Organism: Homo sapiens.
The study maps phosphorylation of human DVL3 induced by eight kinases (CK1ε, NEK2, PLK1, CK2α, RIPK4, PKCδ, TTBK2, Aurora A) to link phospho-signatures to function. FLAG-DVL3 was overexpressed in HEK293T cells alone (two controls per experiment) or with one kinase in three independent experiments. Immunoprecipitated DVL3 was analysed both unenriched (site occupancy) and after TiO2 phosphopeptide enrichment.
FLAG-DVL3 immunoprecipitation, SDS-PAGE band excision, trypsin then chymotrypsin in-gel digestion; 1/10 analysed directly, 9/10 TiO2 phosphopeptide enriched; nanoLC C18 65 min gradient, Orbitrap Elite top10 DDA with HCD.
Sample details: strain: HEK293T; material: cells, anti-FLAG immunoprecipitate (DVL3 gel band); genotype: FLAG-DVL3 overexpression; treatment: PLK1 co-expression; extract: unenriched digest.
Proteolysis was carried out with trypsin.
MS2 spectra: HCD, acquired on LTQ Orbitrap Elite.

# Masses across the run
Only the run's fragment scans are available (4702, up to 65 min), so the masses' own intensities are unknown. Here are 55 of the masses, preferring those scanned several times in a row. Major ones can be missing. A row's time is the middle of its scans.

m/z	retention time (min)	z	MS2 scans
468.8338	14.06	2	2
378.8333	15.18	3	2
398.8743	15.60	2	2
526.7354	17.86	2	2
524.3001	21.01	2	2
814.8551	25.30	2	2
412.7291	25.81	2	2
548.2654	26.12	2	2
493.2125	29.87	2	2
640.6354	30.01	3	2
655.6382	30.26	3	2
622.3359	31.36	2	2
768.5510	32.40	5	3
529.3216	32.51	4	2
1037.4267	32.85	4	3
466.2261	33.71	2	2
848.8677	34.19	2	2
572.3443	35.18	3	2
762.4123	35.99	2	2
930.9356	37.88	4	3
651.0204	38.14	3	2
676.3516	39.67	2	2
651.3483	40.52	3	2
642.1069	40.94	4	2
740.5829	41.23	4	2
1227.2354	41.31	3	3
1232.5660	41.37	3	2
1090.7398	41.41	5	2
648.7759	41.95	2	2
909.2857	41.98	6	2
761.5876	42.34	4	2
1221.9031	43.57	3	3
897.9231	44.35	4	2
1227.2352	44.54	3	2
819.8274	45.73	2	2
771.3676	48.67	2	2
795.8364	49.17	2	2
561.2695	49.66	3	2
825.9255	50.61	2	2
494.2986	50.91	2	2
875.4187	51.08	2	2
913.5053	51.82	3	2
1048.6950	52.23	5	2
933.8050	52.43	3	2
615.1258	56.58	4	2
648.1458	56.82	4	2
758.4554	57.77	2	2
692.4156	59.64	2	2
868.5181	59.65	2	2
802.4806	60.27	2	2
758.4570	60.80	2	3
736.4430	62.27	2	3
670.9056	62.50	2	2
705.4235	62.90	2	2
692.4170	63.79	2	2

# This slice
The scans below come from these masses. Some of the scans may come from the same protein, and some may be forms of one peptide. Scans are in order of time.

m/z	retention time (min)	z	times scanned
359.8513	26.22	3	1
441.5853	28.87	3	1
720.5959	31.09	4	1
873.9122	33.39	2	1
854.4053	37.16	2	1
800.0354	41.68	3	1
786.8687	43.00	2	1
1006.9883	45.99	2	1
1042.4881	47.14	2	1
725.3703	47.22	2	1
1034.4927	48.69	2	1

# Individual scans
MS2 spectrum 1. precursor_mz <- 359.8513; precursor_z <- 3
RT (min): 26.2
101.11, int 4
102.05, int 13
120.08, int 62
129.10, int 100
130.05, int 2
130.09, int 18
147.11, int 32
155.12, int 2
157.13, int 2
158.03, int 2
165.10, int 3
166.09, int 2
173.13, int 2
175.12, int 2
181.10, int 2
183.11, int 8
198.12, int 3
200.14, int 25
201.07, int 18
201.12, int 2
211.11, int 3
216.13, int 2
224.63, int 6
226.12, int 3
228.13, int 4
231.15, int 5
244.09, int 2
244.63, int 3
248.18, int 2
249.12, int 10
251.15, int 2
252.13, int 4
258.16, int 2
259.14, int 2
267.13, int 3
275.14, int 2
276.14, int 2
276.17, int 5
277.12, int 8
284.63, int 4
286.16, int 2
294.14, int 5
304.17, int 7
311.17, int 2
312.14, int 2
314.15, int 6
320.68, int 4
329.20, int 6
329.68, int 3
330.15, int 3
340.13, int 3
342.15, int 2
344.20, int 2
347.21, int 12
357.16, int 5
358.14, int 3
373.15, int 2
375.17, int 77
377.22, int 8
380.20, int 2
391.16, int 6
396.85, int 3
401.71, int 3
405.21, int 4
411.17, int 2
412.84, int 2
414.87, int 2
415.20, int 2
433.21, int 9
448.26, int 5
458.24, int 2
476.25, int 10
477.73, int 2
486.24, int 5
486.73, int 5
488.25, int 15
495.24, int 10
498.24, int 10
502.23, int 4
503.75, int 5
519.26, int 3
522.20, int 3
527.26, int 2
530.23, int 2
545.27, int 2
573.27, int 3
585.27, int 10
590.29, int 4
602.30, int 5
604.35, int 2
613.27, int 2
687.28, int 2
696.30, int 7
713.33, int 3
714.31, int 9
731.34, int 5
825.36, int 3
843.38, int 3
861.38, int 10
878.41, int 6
Labelled peaks:
- y1 +K, 147.11
- y2 +C[+125.0477], 375.17
- y3 +L, 488.25
- y3²⁺, 244.63
- y4 +N, 602.30
- y5 +E, 731.34
- y6 +F, 878.41
- y7²⁺ +K, 503.75
- b2 +AK, 200.14
- b3 +F, 347.21
- b4 +E, 476.25
- b5 +N, 590.29
- y1-H2O, 129.10
- y1-NH3, 130.09
- y2-H2O, 357.16
- y2-NH3, 358.14
- y4-NH3, 585.27
- y5-H2O, 713.33
- y5-NH3, 714.31
- y6-NH3, 861.38
- y7-NH3²⁺, 495.24
- b2-NH3, 183.11
- b3-H2O, 329.20
- b3-H2O²⁺, 165.10
- b4-H2O, 458.24
- b5-NH3, 573.27
- a4, 448.26
- NL internal, 228.13
- EN internal, 244.09
- KF-CO internal, 248.18
- FE-CO internal, 249.12
- KF internal, 276.17
- FE internal, 277.12
- LC[+125.0477]-CO internal, 314.15
- LC[+125.0477] internal, 342.15
- FEN-H2O internal, 373.15
- FEN internal, 391.16
- KFE internal, 405.21
- KFEN internal, 519.26
- imm K, 101.11
- imm E, 102.05
- imm F, 120.08
Top hit: AKFENLC[+125.0477]K
How sure: probable

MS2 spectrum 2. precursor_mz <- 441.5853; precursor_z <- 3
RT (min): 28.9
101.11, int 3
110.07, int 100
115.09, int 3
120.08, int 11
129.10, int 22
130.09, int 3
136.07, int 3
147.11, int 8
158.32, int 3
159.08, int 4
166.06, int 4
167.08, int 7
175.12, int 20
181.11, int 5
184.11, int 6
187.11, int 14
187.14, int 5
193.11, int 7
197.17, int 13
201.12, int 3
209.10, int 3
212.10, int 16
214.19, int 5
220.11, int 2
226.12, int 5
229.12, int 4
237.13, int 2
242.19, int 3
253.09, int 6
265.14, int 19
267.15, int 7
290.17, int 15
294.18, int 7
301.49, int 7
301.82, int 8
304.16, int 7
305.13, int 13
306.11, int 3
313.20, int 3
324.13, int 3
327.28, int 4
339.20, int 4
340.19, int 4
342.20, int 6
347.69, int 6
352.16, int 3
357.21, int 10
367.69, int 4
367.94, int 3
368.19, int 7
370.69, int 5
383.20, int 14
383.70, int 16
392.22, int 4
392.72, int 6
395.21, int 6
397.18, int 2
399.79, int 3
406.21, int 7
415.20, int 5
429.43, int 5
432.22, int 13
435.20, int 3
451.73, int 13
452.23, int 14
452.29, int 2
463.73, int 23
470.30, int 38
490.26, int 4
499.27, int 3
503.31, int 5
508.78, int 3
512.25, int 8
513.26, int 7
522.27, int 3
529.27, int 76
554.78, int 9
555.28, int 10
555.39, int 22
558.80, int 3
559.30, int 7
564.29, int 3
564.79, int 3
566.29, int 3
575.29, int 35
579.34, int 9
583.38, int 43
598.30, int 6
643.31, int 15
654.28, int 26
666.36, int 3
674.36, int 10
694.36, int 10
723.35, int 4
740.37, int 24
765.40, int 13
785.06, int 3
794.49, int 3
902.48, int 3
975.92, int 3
Labelled peaks:
- y1 +R, 175.12
- y2 +E, 304.16
- y3 +Q, 432.22
- y4 +P, 529.27
- y4²⁺, 265.14
- y5 +N, 643.31
- y6 +P, 740.37
- y6²⁺, 370.69
- b2 +KI, 242.19
- b3 +D, 357.21
- b4 +I, 470.30
- b5 +I, 583.38
- y3-NH3, 415.20
- y4-NH3, 512.25
- b3-H2O, 339.20
- b3-NH3, 340.19
- b4-H2O, 452.29
- a1, 101.11
- a2, 214.19
- a5, 555.39
- IDI internal, 342.20
Top hit: KIDIIPNPQER
How sure: confident

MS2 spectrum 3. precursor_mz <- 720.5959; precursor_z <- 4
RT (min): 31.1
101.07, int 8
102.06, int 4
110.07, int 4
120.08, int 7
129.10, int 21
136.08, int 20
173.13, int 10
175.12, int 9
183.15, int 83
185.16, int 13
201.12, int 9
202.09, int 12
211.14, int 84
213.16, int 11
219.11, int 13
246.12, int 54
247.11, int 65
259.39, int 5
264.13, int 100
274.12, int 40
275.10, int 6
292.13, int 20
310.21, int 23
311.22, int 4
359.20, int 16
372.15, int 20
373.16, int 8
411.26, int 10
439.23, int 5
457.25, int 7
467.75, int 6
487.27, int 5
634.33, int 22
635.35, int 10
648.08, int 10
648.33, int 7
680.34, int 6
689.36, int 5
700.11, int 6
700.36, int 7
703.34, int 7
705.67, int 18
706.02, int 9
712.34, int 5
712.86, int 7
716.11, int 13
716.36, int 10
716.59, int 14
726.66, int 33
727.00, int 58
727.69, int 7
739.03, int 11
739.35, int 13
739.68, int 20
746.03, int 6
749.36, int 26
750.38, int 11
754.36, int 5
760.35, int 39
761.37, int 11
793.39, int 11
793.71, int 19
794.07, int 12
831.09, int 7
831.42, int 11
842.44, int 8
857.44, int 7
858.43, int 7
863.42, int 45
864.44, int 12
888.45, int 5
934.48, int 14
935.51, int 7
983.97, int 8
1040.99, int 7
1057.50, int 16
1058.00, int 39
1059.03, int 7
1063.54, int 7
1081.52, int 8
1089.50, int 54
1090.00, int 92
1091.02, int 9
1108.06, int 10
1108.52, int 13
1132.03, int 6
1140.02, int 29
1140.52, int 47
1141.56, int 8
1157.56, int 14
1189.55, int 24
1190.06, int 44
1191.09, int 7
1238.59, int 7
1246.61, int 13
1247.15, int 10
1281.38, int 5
Labelled peaks:
- y1 +R, 175.12
- y3 +PS, 359.20
- y4 +Q, 487.27
- y5 +F, 634.33
- y6 +D, 749.36
- y7²⁺ +K, 439.23
- y8 +G, 934.48
- y8²⁺, 467.75
- y17²⁺, 1040.99
- y18²⁺ +P, 1089.50
- y18³⁺, 726.66
- y19²⁺ +T, 1140.02
- y19³⁺, 760.35
- y20²⁺ +V, 1189.55
- y22³⁺ +PL, 863.42
- b2 +QY, 292.13
- y20-CH4SO²⁺, 1157.56
- b2-H2O, 274.12
- b2-NH3, 275.10
- b3-NH3, 372.15
- b12-H2O²⁺, 712.34
- b18-NH3²⁺, 1057.50
- a1, 101.07
- a2, 264.13
- PLV internal, 310.21
- PLVT internal, 411.26
- imm E, 102.06
- imm F, 120.08
- imm Y, 136.08
- y18³⁺ 13C, 727.00
- b18-NH3²⁺ 13C, 1058.00
- y18²⁺ 13C, 1090.00
- y19²⁺ 13C, 1140.52
- y20²⁺ 13C, 1190.06
Top hit: QYPLVTPNEERNVM(+15.99)EEGKDFQPSR
How sure: confident

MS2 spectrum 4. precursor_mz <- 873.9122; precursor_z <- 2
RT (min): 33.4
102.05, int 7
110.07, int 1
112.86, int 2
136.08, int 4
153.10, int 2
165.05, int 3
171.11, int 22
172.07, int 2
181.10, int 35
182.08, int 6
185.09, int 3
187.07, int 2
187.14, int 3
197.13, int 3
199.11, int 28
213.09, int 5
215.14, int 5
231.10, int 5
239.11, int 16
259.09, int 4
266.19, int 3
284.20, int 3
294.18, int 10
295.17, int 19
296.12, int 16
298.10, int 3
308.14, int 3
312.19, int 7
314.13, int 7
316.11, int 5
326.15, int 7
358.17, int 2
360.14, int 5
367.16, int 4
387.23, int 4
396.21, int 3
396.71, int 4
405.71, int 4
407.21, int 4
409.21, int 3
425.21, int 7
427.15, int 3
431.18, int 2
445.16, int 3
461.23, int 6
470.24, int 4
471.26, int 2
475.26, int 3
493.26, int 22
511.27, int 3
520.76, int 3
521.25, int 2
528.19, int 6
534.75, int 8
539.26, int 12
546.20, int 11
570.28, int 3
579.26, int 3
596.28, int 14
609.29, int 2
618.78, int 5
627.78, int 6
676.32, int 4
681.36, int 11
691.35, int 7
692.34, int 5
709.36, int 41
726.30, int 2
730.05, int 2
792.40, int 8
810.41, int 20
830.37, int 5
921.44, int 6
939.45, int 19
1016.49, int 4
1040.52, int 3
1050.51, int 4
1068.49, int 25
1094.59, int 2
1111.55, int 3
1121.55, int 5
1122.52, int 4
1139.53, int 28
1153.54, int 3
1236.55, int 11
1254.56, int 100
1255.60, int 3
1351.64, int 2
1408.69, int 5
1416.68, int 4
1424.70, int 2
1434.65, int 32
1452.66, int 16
Labelled peaks:
- y1 +Y, 182.08
- y2 +I, 295.17
- y3 +T, 396.21
- y4 +P, 493.26
- b2 +TH, 239.11
- b3 +S, 326.15
- b4 +V, 425.21
- b5 +N, 539.26
- b6 +G, 596.28
- b7 +I, 709.36
- b8 +T, 810.41
- b8²⁺, 405.71
- b9 +E, 939.45
- b10 +E, 1068.49
- b10²⁺, 534.75
- b11 +A, 1139.53
- b12 +D, 1254.56
- b14 +PT, 1452.66
- y4-H2O, 475.26
- b3-H2O, 308.14
- b4-H2O, 407.21
- b5-H2O, 521.25
- b6-NH3, 579.26
- b7-H2O, 691.35
- b8-H2O, 792.40
- b8-H2O²⁺, 396.71
- b9-H2O, 921.44
- b9-H2O²⁺, 461.23
- b12-H2O, 1236.55
- b12-H2O²⁺, 618.78
- b14-H2O, 1434.65
- a7, 681.36
- GI internal, 171.11
- NG internal, 172.07
- PT-H2O internal, 181.10
- DP-CO internal, 185.09
- AD internal, 187.07
- IT-CO internal, 187.14
- IT-H2O internal, 197.13
- PT internal, 199.11
- DP internal, 213.09
- IT internal, 215.14
- TE internal, 231.10
- EE internal, 259.09
- PTI-H2O internal, 294.18
- DPT-H2O internal, 296.12
- EAD-H2O internal, 298.10
- PTI internal, 312.19
- DPT internal, 314.13
- EAD internal, 316.11
- TEE internal, 360.14
- TEEA internal, 431.18
- imm E, 102.05
- imm H, 110.07
- imm Y, 136.08
Top hit: THSVNGITEEADPTIY
How sure: confident

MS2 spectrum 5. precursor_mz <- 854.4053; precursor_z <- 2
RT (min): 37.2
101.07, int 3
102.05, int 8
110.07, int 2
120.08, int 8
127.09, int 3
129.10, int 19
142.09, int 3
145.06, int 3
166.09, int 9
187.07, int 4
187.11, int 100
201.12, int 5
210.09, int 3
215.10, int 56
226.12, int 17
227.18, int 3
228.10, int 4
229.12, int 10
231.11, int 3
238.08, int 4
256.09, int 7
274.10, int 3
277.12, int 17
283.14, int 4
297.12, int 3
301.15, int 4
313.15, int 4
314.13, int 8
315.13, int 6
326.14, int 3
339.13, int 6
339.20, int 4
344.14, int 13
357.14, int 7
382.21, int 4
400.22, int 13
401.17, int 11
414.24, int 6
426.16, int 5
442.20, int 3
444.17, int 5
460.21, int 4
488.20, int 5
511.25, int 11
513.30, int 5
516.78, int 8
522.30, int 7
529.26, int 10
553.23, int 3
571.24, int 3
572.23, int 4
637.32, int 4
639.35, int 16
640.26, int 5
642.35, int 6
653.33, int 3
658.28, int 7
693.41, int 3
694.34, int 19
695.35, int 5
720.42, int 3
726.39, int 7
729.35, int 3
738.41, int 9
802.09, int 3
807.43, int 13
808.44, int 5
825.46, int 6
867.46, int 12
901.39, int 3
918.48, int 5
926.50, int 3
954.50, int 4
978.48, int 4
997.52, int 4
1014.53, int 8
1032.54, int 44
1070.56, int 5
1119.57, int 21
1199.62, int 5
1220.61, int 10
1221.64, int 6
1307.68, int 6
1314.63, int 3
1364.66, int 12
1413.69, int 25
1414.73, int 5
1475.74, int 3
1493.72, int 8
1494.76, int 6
Labelled peaks:
- y1 +F, 166.09
- y4 +KVE, 522.30
- y5 +D, 637.32
- y6 +G, 694.34
- y7 +I, 807.43
- y9 +PQ, 1032.54
- y9²⁺, 516.78
- y10 +S, 1119.57
- y11 +T, 1220.61
- y13 +GS, 1364.66
- y14 +E, 1493.72
- b2 +DV, 215.10
- b3 +E, 344.14
- b4 +G, 401.17
- b5 +S, 488.20
- b9, 901.39
- b13, 1314.63
- b14 +V, 1413.69
- y2-H2O, 277.12
- y9-H2O, 1014.53
- b3-H2O, 326.14
- b6-H2O, 571.24
- b7-H2O, 658.28
- a2, 187.11
- a5, 460.21
- GS internal, 145.06
- EG internal, 187.07
- VE-CO internal, 201.12
- PQ internal, 226.12
- VE internal, 229.12
- EGS-H2O internal, 256.09
- EGS internal, 274.10
- GDK internal, 301.15
- SPQ internal, 313.15
- PQI internal, 339.20
- GDKV internal, 400.22
- IGDK internal, 414.24
- PQIGD internal, 511.25
- PQIGDK internal, 639.35
- imm Q, 101.07
- imm E, 102.05
- imm F, 120.08
Top hit: DVEGSTSPQIGDKVEF
How sure: confident

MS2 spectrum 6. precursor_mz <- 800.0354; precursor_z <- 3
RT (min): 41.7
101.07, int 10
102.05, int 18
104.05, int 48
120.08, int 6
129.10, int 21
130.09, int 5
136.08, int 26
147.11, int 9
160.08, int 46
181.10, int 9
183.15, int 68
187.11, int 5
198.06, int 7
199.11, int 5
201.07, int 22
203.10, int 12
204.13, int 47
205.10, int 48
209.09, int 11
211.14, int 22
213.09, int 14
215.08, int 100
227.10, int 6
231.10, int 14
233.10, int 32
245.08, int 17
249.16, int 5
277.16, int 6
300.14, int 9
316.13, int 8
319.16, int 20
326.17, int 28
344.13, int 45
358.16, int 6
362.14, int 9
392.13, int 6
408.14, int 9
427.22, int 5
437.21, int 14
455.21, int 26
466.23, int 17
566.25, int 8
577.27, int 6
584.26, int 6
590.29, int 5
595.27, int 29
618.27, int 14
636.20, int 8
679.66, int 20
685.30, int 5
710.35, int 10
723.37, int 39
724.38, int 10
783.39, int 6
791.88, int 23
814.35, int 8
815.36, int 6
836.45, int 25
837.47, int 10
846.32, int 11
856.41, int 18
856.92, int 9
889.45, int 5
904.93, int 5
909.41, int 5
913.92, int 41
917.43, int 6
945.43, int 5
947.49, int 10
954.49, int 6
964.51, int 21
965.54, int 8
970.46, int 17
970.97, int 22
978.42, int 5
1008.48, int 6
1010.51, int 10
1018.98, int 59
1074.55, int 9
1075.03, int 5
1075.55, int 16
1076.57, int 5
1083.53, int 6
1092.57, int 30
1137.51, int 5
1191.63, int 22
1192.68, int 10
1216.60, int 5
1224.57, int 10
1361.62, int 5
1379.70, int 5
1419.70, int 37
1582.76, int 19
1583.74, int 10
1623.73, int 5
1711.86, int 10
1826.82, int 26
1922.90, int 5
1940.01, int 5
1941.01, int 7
Labelled peaks:
- y1 +K, 147.11
- y2 +G, 204.13
- y3 +D, 319.16
- y4 +F, 466.23
- y5 +E, 595.27
- y6 +K, 723.37
- y7 +L, 836.45
- y8 +Q, 964.51
- y9 +Q, 1092.57
- y10 +V, 1191.63
- y11 +C[+125.0477], 1419.70
- y11²⁺, 710.35
- y12 +Y, 1582.76
- y12²⁺, 791.88
- y13²⁺ +E, 856.41
- y14 +D, 1826.82
- y14²⁺, 913.92
- y15²⁺ +I, 970.46
- y16²⁺ +P, 1018.98
- y16³⁺, 679.66
- b2 +MT, 233.10
- b3 +E, 362.14
- y1-H2O, 129.10
- y1-NH3, 130.09
- y2-NH3, 187.11
- y5-H2O, 577.27
- y8-NH3, 947.49
- y9-H2O, 1074.55
- y9-NH3, 1075.55
- y15-NH3, 1922.90
- b2-H2O, 215.08
- b3-H2O, 344.13
- a2, 205.10
- PI-CO internal, 183.15
- EP-CO internal, 199.11
- TE-CO internal, 203.10
- EP-H2O internal, 209.09
- PI internal, 211.14
- TE-H2O internal, 213.09
- EP internal, 227.10
- TE internal, 231.10
- DE internal, 245.08
- PID internal, 326.17
- IDE internal, 358.16
- DEY internal, 408.14
- EPID internal, 455.21
- imm Q, 101.07
- imm E, 102.05
- imm M, 104.05
- imm F, 120.08
- imm Y, 136.08
Top hit: MTEPIDEYC[+125.0477]VQQLKEFDGK
How sure: probable

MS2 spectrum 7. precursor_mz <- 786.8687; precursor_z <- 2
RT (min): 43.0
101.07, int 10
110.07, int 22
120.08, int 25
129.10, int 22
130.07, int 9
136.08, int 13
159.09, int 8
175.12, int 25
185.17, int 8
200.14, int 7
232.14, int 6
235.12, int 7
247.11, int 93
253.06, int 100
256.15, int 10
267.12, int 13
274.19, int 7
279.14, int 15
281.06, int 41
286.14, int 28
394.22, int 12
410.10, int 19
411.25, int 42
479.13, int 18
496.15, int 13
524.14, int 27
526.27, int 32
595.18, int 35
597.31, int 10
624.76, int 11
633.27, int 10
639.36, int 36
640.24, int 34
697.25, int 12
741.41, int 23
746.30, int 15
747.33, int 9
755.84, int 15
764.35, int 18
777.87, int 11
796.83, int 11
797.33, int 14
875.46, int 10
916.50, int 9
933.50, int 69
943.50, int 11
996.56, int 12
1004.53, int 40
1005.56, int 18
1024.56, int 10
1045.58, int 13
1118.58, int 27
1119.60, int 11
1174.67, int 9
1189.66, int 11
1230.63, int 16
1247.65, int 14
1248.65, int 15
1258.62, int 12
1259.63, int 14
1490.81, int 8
Labelled peaks:
- y1 +R, 175.12
- y2 +V, 274.19
- y3 +H, 411.25
- y4 +D, 526.27
- y5 +L, 639.36
- y7 +FF, 933.50
- y8 +A, 1004.53
- y9 +N, 1118.58
- b5, 640.24
- y3-NH3, 394.22
- imm H, 110.07
- imm F, 120.08
Top hit: C[+125.0477]PENAFFLDHVR
How sure: probable

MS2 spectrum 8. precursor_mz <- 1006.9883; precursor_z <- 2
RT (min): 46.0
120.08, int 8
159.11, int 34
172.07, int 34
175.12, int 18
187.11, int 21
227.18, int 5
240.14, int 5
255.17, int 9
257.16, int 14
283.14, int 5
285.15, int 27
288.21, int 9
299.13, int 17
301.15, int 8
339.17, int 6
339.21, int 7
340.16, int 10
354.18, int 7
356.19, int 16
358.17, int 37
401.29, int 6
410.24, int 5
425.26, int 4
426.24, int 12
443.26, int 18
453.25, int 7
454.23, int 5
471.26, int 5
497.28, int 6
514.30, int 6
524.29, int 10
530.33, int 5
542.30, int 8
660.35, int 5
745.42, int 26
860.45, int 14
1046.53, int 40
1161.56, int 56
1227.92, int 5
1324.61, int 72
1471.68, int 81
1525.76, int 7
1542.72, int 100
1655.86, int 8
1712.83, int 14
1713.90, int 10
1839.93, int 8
Labelled peaks:
- y1 +R, 175.12
- y2 +I, 288.21
- y3 +L, 401.29
- y4 +E, 530.33
- y6 +NT, 745.42
- y7 +D, 860.45
- y8 +W, 1046.53
- y9 +D, 1161.56
- y10 +Y, 1324.61
- y11 +F, 1471.68
- y12 +A, 1542.72
- y14 +GL, 1712.83
- b2 +SV, 187.11
- b3 +N, 301.15
- b4 +G, 358.17
- b5 +L, 471.26
- b6 +A, 542.30
- b3-H2O, 283.14
- b4-H2O, 340.16
- b5-H2O, 453.25
- b5-NH3, 454.23
- b6-H2O, 524.29
- a2, 159.11
- a5, 443.26
- a6, 514.30
- NG internal, 172.07
- LI internal, 227.18
- NGL internal, 285.15
- NGLA internal, 356.19
- imm F, 120.08
Top hit: SVNGLAFYDWDNTELIR
How sure: confident

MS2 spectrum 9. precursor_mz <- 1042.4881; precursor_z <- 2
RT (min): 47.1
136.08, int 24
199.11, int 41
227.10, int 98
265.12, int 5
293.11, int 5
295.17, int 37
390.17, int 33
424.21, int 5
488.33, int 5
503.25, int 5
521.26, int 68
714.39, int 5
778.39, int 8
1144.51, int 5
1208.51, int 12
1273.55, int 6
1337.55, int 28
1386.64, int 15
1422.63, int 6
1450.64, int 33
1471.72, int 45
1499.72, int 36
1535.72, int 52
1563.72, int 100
Labelled peaks:
- y2 +YL, 295.17
- y3 +E, 424.21
- y4 +P, 521.26
- b6, 778.39
- b9 +SC[+125.0477]D, 1208.51
- b10 +E, 1337.55
- b11 +L, 1450.64
- b12 +I, 1563.72
- y4-H2O, 503.25
- b6-CH4SO, 714.39
- b9-CH4SO, 1144.51
- b10-CH4SO, 1273.55
- b11-CH4SO, 1386.64
- b12-CH4SO, 1499.72
- a11, 1422.63
- a12, 1535.72
- PE-CO internal, 199.11
- PE internal, 227.10
- EY-CO internal, 265.12
- EY internal, 293.11
- PEY internal, 390.17
- imm Y, 136.08
Top hit: RVFIM[+15.9949]DSC[+125.0477]DELIPEYL
How sure: probable

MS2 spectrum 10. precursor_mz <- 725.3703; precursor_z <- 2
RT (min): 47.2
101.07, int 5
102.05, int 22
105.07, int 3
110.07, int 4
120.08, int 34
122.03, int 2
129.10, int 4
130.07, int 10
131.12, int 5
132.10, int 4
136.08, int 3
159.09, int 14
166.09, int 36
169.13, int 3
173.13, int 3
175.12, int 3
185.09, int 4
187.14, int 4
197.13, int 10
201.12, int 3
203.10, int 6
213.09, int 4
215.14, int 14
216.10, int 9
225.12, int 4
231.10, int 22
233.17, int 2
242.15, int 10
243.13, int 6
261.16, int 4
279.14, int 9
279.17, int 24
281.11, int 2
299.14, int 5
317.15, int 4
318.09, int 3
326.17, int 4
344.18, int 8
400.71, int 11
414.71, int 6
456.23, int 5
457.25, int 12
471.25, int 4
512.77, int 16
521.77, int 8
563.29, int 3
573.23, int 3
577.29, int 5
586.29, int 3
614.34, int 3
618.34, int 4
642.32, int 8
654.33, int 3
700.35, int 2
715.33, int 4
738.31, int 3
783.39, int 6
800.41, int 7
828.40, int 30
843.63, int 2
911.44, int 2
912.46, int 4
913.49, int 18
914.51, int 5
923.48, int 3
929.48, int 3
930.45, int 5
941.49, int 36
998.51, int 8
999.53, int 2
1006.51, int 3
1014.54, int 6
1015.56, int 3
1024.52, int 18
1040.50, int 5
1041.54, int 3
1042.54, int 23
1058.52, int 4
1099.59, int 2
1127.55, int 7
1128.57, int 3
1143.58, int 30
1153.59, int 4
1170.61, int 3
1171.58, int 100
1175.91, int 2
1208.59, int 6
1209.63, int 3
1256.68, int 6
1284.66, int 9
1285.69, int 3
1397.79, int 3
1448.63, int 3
Labelled peaks:
- y1 +F, 166.09
- y2 +L, 279.17
- y9, 1208.59
- b2 +LQ, 242.15
- b5 +DRE, 642.32
- b6 +W, 828.40
- b6²⁺, 414.71
- b7 +L, 941.49
- b7²⁺, 471.25
- b8 +T, 1042.54
- b8²⁺, 521.77
- b9 +E, 1171.58
- b9²⁺, 586.29
- b10 +L, 1284.66
- y2-H2O, 261.16
- b2-NH3, 225.12
- b7-H2O, 923.48
- b8-H2O, 1024.52
- b8-H2O²⁺, 512.77
- b9-H2O²⁺, 577.29
- a6, 800.41
- a7, 913.49
- a8, 1014.54
- a9, 1143.58
- LT-CO internal, 187.14
- LT-H2O internal, 197.13
- TE-CO internal, 203.10
- TE-H2O internal, 213.09
- LT internal, 215.14
- TE internal, 231.10
- EL internal, 243.13
- LTE-H2O internal, 326.17
- LTE internal, 344.18
- imm Q, 101.07
- imm E, 102.05
- imm F, 120.08
- imm W, 159.09
Top hit: LQDREWLTELF
How sure: confident

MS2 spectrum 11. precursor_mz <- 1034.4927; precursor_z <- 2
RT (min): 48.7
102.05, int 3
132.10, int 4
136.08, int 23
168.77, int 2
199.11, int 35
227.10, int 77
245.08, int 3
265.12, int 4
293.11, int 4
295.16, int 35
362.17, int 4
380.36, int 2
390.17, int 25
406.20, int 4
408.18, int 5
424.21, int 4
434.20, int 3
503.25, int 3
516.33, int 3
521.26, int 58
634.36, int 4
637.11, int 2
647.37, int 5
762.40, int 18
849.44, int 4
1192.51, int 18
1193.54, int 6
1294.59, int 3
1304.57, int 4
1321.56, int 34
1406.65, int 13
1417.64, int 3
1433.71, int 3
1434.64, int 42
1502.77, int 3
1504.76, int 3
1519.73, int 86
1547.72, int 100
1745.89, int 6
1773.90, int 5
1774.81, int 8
Relative to scan 9, this peptide measures about 15.99 Da lighter. Shared peaks include that scan's y2, y3 and y4. Moved by the same mass: that scan's b6 to 762.40, b9 to 1192.51, b10 to 1321.56, b11 to 1434.64, b12 to 1547.72.
Labelled peaks:
- y1 +L, 132.10
- y2 +Y, 295.16
- y3 +E, 424.21
- y4 +P, 521.26
- b4, 516.33
- b5 +M, 647.37
- b6 +D, 762.40
- b9 +SC[+125.0477]D, 1192.51
- b10 +E, 1321.56
- b11 +L, 1434.64
- b12 +I, 1547.72
- y3-H2O, 406.20
- y4-H2O, 503.25
- a11, 1406.65
- a12, 1519.73
- PE-CO internal, 199.11
- PE internal, 227.10
- DE internal, 245.08
- EY-CO internal, 265.12
- EY internal, 293.11
- PEY internal, 390.17
- imm E, 102.05
- imm Y, 136.08
Top hit: RVFIMDSC[+125.0477]DELIPEYL
How sure: probable

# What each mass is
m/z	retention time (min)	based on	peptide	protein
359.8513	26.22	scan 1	AKFENLC[+125.0477]K	HSP90AB1 (or a close relative)
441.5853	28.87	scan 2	KIDIIPNPQER	HSP90AB1 (or a close relative)
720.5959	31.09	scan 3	QYPLVTPNEERNVM(+15.99)EEGKDFQPSR	COPB2
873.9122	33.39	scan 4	THSVNGITEEADPTIY	CSDE1
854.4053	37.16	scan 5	DVEGSTSPQIGDKVEF	CSDE1
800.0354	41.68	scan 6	MTEPIDEYC[+125.0477]VQQLKEFDGK	HSP90AB1 (or a close relative)
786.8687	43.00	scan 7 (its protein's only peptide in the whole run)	C[+125.0477]PENAFFLDHVR	MYO1C (rests on one peptide)
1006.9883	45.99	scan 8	SVNGLAFYDWDNTELIR	COPB2
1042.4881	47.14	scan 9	RVFIM[+15.9949]DSC[+125.0477]DELIPEYL	HSP90AB1 (or a close relative)
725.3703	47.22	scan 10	LQDREWLTELF	EIF4G2
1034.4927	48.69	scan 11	RVFIMDSC[+125.0477]DELIPEYL	HSP90AB1 (or a close relative)

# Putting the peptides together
- Scans 1, 2, 6, 9 and 11: 4 peptides of Heat shock protein HSP 90-beta (HSP90AB1, P08238). These scans cover residues 72-82, 359-374, 513-531 and 558-565 of its 724 residues. Each could also come from a close relative.
- Scans 3 and 8: 2 peptides of Coatomer subunit beta' (COPB2, P35606). These scans cover residues 443-459 and 823-846 of its 906 residues.
- Scans 4 and 5: 2 peptides of Cold shock domain-containing protein E1 (CSDE1, O75534). These scans cover residues 476-491 and 582-597 of its 798 residues.